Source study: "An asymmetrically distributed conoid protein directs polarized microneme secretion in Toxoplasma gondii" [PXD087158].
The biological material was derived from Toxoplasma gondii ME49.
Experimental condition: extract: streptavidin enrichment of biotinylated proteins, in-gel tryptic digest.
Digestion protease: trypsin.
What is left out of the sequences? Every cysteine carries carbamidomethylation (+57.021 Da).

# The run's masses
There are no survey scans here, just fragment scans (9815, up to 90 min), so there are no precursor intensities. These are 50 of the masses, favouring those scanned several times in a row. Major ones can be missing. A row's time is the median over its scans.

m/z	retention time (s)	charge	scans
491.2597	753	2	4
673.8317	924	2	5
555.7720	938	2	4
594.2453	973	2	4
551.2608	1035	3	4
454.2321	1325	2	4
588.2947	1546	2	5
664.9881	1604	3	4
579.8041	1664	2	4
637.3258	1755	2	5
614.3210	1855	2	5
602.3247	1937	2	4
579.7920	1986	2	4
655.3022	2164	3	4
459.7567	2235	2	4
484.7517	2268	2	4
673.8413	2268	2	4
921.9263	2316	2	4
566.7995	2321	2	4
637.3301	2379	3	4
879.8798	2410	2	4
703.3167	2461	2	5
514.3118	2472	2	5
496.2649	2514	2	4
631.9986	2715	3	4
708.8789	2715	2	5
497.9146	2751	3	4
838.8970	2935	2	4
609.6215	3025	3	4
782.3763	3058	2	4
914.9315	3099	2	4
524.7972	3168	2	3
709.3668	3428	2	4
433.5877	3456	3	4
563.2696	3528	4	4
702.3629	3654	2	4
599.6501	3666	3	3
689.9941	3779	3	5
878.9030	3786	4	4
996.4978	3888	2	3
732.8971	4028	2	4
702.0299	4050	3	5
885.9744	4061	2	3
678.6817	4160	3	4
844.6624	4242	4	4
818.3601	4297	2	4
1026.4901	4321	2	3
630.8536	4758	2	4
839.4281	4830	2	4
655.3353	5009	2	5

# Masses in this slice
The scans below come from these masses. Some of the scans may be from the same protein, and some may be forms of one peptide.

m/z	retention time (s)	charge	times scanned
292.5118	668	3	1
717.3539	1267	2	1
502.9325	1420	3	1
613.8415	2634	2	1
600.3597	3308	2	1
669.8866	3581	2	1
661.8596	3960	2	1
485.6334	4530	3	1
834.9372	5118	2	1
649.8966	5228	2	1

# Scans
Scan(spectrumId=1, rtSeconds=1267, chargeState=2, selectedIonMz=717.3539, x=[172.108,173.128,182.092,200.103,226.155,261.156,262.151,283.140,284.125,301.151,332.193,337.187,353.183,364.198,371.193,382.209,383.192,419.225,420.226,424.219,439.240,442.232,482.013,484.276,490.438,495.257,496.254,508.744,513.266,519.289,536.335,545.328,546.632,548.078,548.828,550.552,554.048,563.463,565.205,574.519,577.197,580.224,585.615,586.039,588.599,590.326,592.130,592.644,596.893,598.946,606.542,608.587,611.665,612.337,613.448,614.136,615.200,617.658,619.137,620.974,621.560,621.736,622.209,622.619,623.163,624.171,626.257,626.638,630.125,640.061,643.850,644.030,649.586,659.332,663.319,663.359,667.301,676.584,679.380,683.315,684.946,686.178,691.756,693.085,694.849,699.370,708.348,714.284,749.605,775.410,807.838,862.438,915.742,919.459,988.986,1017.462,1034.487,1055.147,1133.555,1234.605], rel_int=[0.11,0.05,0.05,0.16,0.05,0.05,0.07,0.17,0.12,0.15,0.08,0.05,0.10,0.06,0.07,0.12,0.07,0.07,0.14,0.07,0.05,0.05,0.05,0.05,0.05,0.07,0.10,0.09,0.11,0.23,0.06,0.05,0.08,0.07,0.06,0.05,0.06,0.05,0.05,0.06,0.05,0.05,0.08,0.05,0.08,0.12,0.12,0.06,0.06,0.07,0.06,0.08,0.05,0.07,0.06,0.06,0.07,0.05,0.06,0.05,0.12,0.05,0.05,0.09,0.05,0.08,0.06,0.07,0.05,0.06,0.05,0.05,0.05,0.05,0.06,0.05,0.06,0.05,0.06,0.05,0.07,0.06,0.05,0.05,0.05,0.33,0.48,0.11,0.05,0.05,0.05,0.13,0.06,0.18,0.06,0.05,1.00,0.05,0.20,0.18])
Leading candidate: (+42.01)-GTAKASGNEGVASSR
Posterior probability: 45%
Could also be: GTAK(+42.01)ASGNEGVASSR - 10%
The fragments leave the site open.
Fragment ions under the best match: 1034.487 y11, 708.348 precursor-H2O^2+, 519.289 y5, 382.209 b4-H2O, 353.183 y7^2+, 508.744 y11-H2O^2+, 262.151 y2, 383.192 b4-NH3, 1017.462 y11-NH3

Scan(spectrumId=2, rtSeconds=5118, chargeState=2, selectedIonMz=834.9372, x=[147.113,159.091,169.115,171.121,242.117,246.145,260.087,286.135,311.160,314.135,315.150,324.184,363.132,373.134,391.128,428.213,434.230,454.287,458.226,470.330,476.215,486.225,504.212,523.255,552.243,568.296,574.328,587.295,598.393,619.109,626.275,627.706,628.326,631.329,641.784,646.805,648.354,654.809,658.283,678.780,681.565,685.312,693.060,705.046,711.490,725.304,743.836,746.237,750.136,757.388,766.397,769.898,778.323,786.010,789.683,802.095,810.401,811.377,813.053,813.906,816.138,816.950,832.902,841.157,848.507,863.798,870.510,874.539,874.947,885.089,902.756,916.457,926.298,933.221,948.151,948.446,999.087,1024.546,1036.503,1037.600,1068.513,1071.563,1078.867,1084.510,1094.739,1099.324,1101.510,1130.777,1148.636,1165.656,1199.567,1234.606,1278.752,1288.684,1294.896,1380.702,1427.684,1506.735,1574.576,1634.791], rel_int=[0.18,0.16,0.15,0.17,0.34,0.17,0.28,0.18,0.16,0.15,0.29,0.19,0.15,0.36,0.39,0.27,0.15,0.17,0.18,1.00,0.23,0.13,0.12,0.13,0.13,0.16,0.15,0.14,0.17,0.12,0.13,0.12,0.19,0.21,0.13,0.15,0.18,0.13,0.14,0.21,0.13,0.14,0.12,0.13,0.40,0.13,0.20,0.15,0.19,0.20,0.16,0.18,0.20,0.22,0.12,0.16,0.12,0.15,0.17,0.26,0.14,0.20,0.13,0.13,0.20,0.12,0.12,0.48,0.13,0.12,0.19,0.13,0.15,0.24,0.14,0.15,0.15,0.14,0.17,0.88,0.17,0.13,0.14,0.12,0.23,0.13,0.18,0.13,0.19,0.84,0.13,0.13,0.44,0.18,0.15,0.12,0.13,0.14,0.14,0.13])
Leading candidate: GDSMLQYYLQPLLK
Posterior probability: 99%
Fragment ions: 470.330 y4, 1037.600 y8, 1165.656 y9, 874.539 y7, 1278.752 y10, 391.128 b4, 260.087 b3, 476.215 a5, 1148.636 y9-NH3, 147.113 y1, 598.393 y5, 363.132 a4, 504.212 b5

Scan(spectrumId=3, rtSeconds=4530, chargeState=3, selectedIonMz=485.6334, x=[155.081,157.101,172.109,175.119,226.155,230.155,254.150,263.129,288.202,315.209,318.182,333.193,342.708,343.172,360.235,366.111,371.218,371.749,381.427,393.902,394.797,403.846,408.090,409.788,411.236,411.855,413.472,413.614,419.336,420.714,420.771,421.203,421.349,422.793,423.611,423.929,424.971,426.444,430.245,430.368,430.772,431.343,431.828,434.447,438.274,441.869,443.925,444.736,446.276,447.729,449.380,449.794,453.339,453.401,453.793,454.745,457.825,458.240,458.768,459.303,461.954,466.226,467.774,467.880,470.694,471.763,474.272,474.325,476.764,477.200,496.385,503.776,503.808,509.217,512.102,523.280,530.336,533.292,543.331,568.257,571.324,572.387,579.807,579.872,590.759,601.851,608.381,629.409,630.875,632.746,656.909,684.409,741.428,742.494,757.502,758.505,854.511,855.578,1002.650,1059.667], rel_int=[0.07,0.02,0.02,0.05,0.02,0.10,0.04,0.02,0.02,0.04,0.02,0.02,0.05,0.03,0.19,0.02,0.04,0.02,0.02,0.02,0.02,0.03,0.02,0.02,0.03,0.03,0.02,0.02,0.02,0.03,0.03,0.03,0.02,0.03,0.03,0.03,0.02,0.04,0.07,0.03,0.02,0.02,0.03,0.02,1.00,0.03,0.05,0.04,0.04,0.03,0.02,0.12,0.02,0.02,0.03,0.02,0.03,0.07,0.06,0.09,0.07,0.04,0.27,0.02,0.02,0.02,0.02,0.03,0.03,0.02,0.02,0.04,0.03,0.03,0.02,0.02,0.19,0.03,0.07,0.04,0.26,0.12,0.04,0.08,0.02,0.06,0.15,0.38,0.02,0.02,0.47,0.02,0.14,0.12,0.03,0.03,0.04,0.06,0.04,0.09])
Leading candidate: AAPGVGFLLGLVGKR
Posterior probability: 99%
Fragment ions: 438.274 y13^3+, 656.909 y13^2+, 629.409 y6, 571.324 PGVGFL internal, 360.235 y3, 530.336 y10^2+, 608.381 y12^2+, 742.494 y7, 572.387 y5, 230.155 y4^2+, 459.303 y4, 1059.667 y10, 579.872 y11^2+, 458.240 PGVGF internal, 461.954 y14^3+, 855.578 y8, 175.119 y1, 1002.650 y9, 315.209 y6^2+, 254.150 PGV internal, 172.109 y3-NH3^2+, 318.182 GFL internal, 371.749 y7^2+

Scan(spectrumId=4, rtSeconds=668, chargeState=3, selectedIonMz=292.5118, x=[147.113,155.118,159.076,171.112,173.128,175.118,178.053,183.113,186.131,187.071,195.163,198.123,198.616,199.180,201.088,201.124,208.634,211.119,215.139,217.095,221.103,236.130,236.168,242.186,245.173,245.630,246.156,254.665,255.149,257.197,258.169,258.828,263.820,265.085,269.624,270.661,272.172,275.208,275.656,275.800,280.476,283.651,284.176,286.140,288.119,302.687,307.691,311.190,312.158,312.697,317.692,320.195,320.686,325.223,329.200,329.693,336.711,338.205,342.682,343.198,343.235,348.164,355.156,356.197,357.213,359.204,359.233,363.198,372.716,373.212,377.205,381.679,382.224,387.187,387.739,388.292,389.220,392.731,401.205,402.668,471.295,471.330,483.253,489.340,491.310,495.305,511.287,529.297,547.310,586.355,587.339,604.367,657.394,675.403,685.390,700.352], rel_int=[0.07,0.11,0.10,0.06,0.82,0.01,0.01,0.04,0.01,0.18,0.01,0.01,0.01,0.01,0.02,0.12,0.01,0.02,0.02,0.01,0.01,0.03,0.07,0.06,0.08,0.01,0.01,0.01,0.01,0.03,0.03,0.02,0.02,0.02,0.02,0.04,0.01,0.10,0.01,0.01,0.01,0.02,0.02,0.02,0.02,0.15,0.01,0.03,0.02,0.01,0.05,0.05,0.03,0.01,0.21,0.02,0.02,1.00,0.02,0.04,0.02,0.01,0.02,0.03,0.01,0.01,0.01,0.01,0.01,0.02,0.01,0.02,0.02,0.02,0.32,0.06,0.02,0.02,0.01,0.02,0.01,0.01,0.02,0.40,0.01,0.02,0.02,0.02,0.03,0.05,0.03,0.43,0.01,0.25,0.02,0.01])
Leading candidate: TVADTLKK
Posterior probability: 99%
Fragment ions: 338.205 y6^2+, 173.128 a2, 604.367 y5, 489.340 y4, 387.739 y7^2+, 675.403 y6, 329.200 y6-H2O^2+, 187.071 AD internal, 302.687 y5^2+, 201.124 b2, 159.076 AD-CO internal, 275.208 y2, 245.173 y4^2+, 147.113 y1, 236.168 y4-H2O^2+, 171.112 VA internal, 388.292 y3, 242.186 LK internal, 586.355 y5-H2O, 183.113 b2-H2O, 257.197 y2-H2O, 587.339 y5-NH3, 387.187 b4, 288.119 ADT internal, 286.140 VAD internal, 258.828 y7^3+, 215.139 TL internal, 343.235 TLK internal, 329.693 y6-NH3^2+, 401.205 ADTL internal, 471.330 y4-H2O, 325.223 TLK-H2O internal, 657.394 y6-H2O

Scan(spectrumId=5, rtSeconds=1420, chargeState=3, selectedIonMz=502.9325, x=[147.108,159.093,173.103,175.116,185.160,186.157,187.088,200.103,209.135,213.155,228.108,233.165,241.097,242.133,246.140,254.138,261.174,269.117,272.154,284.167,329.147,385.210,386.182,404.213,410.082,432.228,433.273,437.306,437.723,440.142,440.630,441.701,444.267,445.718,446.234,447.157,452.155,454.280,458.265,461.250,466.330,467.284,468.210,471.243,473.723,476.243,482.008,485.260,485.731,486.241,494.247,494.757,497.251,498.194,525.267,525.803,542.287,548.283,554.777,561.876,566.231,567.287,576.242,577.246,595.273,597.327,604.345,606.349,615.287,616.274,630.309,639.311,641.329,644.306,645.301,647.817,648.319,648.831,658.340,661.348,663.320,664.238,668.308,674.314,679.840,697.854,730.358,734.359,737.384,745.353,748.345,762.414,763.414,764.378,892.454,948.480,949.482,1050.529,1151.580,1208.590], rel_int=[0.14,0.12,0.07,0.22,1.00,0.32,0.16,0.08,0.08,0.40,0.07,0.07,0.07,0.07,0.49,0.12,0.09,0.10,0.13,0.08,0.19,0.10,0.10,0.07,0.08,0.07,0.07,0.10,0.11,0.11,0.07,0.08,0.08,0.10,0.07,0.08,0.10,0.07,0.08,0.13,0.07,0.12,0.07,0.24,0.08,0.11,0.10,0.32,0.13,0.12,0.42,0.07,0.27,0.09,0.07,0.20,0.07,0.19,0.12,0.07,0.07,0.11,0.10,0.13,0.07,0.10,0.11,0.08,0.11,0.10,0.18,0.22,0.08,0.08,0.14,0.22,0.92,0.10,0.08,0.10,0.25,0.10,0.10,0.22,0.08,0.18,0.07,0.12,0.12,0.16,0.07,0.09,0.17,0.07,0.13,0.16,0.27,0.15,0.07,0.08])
Leading candidate: LVSGTTGETLYTHK
Posterior probability: 90%
Fragment ions: 647.817 y12^2+, 639.311 y12-NH3^2+, 548.283 y4, 948.480 y8, 437.723 y7-NH3^2+, 762.414 y6, 458.265 b5, 525.267 y9^2+, 446.234 y7^2+

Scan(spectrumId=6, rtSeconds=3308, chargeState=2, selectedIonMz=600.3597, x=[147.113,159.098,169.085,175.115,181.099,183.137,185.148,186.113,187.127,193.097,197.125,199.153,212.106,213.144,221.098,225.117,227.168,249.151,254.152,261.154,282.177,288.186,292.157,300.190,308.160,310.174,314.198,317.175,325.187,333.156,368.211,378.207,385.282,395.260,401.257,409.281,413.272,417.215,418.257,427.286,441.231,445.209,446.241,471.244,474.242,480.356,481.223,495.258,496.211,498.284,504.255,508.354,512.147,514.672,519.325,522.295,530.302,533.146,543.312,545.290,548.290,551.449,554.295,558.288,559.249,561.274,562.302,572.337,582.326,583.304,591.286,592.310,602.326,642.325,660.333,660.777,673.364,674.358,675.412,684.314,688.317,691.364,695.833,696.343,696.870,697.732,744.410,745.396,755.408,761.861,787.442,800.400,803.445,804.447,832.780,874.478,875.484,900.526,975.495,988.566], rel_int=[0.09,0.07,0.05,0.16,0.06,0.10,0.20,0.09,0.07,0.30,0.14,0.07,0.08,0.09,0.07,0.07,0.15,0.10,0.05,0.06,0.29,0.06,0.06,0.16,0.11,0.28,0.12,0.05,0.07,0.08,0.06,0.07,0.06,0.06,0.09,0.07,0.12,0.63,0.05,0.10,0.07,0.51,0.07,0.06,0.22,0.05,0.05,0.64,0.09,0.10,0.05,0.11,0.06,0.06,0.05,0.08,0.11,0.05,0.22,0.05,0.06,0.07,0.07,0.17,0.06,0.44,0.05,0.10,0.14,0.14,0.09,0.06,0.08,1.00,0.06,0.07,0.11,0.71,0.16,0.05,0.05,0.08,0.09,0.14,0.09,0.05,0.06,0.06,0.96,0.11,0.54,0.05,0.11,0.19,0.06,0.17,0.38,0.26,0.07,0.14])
Leading candidate: VSLLLLSGQGGR
Posterior probability: 99%
Fragment ions: 674.358 y7, 787.442 y8, 561.274 y6, 900.526 y9, 474.242 y5, 300.190 b3, 413.272 b4, 508.354 b5-H2O, 385.282 a4

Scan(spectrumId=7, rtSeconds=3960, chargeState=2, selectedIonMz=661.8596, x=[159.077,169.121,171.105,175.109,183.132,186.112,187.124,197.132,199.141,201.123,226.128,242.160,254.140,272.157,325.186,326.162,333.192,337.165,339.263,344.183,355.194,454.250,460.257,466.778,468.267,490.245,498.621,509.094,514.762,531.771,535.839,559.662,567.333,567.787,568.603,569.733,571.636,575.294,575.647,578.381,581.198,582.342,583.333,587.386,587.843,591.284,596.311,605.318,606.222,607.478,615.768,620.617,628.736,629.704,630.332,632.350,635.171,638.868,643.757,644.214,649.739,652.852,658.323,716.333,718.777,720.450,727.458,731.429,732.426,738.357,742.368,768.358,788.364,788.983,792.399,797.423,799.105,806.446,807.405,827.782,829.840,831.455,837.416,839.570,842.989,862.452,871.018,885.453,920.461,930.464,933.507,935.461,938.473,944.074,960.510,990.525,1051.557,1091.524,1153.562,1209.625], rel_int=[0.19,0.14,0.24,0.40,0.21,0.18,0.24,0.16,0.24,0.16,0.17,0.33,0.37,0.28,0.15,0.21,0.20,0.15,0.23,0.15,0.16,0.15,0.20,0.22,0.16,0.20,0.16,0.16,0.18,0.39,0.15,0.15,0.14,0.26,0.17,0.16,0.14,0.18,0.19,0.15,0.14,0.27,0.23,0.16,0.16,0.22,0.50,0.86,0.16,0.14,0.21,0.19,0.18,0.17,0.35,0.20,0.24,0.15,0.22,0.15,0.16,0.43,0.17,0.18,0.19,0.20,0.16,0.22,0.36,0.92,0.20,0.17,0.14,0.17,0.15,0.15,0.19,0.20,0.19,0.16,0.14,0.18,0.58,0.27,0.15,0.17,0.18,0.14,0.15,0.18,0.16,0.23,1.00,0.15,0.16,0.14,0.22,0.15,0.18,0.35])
Leading candidate: IGTLTVYDVWR
Posterior probability: 99%
Fragment ions: 938.473 y7, 738.357 y5, 605.318 y10^2+, 596.311 y10-H2O^2+, 652.852 precursor-H2O^2+, 1209.625 y10, 272.157 b3, 1051.557 y8, 575.294 y4, 920.461 y7-H2O

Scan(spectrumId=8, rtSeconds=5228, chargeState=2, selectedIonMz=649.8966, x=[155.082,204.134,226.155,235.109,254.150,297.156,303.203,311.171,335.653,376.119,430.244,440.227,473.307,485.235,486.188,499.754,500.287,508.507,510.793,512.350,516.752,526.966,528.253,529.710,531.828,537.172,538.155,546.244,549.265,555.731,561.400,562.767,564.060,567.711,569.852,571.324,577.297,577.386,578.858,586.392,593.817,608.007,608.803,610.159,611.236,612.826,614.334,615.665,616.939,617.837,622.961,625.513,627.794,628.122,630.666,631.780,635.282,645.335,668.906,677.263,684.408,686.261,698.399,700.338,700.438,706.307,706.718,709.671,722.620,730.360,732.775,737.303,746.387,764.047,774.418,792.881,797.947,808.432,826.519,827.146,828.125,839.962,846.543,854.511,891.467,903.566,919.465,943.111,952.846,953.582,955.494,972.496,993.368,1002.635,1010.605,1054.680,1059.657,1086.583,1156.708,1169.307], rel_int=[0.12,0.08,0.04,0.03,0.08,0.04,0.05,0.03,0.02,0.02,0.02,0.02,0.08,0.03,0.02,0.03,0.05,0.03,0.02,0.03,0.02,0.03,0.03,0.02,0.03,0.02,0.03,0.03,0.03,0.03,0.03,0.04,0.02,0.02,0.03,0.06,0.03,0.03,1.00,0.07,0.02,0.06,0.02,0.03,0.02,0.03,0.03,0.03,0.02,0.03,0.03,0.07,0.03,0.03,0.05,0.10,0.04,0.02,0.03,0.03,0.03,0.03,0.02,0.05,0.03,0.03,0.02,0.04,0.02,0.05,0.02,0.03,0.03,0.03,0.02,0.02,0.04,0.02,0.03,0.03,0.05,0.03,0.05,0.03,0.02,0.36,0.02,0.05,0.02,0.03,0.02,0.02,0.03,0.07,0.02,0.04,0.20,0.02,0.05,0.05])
Relative to scan 3, the neutral mass is about 156.10 Da lighter. Shifted by that mass: that scan's y3 to 204.134 (y2 here), y4 to 303.203 (y3 here), y6 to 473.307 (y5 here), y7 to 586.392 (y6 here), y9 to 846.543 (y8 here).
Leading candidate: AAPGVGFLLGLVGK
Posterior probability: 99%
Fragment ions: 578.858 y12^2+, 903.566 y9, 1059.657 y11, 155.082 PG internal, 254.150 PGV internal, 204.134 y2, 473.307 y5, 1002.635 y10, 586.392 y6, 571.324 PGVGFL internal, 846.543 y8, 303.203 y3, 1156.708 y12, 297.156 b4, 311.171 PGVG internal

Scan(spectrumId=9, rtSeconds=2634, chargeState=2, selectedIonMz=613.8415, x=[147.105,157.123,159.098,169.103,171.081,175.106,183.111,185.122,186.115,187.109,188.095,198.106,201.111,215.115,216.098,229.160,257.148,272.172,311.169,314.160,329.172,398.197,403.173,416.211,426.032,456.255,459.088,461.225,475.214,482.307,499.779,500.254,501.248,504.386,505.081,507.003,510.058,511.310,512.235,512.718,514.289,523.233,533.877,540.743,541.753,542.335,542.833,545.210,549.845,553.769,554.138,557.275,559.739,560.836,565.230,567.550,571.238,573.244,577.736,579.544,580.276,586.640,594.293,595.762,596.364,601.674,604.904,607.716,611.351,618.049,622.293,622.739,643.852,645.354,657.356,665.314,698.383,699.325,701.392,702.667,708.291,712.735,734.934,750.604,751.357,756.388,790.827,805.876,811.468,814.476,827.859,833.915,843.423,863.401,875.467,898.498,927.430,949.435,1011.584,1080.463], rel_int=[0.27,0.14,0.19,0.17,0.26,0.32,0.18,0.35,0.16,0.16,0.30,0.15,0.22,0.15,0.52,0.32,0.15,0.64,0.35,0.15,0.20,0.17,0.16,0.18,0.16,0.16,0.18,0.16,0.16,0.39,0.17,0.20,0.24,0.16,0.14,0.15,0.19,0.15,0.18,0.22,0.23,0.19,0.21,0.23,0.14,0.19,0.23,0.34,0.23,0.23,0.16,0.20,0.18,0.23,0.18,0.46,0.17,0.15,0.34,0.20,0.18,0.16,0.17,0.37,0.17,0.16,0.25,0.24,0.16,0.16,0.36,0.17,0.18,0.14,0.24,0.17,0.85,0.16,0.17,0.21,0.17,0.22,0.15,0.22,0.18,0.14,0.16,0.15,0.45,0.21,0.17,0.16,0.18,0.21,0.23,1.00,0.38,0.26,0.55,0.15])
Leading candidate: NTLSLSEPIPR
Posterior probability: 50%
Could also be: NTISLSEPIPR - 50%
Mass alone cannot separate the I and L versions.
Fragment ions under the best match: 898.498 y8, 698.383 y6, 272.172 y2, 1011.584 y9, 216.098 b2, 811.468 y7, 482.307 y4, 311.169 b3-H2O, 416.211 b4, 611.351 y5

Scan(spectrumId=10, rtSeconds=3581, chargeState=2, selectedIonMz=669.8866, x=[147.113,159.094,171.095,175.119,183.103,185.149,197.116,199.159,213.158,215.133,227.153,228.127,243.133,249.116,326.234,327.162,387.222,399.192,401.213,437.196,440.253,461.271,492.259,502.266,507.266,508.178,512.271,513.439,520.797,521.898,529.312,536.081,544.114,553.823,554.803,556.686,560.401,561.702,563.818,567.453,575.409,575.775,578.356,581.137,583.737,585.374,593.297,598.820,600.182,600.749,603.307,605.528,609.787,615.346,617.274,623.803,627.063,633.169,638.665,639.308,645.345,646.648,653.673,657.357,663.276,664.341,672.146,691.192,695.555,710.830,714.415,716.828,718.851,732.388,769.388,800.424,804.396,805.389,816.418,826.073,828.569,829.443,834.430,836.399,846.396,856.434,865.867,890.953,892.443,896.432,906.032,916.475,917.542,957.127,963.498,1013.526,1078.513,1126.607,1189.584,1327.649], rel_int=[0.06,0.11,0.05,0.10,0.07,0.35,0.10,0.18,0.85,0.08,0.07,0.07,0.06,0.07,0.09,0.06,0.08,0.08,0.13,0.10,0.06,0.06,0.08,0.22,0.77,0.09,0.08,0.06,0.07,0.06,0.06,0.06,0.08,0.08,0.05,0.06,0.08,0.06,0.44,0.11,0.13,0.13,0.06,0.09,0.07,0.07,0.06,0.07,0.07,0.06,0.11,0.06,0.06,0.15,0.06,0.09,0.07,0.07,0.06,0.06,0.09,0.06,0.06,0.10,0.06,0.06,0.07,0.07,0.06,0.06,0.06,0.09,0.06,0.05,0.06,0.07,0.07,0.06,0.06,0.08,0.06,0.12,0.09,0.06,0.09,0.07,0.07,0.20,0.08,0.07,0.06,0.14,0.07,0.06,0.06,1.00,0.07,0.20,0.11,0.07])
Leading candidate: LVLPSDVLTPER
Posterior probability: 99%
Fragment ions: 1013.526 y9, 213.158 b2, 507.266 y9^2+, 502.266 y4, 1126.607 y10, 615.346 y5, 916.475 y8, 401.213 y3, 829.443 y7, 175.119 y1, 512.271 PSDVL internal, 714.415 y6, 554.803 y10-H2O^2+

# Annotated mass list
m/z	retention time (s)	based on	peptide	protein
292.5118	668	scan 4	TVADTLKK	GAP50
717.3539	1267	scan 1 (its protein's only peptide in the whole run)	(+42.01)-GTAKASGNEGVASSR (only a guess)	BING4CT (NUC141) domain-containing protein (A0A125YTZ0), if the peptide is right (rests on one peptide)
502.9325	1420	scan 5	LVSGTTGETLYTHK	GAP50
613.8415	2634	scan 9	NTLSLSEPIPR (I or L uncertain)	TGRH88_015880
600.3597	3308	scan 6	VSLLLLSGQGGR	3-hydroxyisobutyryl-CoA hydrolase (S8GER1)
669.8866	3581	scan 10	LVLPSDVLTPER	TGRH88_015880
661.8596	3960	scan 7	IGTLTVYDVWR	TGRH88_015880
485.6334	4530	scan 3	AAPGVGFLLGLVGKR	3-hydroxyisobutyryl-CoA hydrolase (S8GER1)
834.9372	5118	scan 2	GDSMLQYYLQPLLK	GAP50
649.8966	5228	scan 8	AAPGVGFLLGLVGK	3-hydroxyisobutyryl-CoA hydrolase (S8GER1)

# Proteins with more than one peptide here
- Scans 2, 4 and 5: 3 peptides of acid phosphatase (GAP50, A0A125YT84). These scans cover residues 69-76, 267-280 and 348-361 of its 431 residues.
- Scans 3, 6 and 8: 3 peptides of 3-hydroxyisobutyryl-CoA hydrolase (TGME49_224090, S8GER1). These scans cover residues 194-205 and 299-313 of its 556 residues.
- Scans 7, 9 and 10: 3 peptides of Cysteine repeat modular protein B (TGRH88_015880, A0A7J6KC99). These scans cover residues 1895-1906, 3167-3177 and 3748-3758 of its 7603 residues.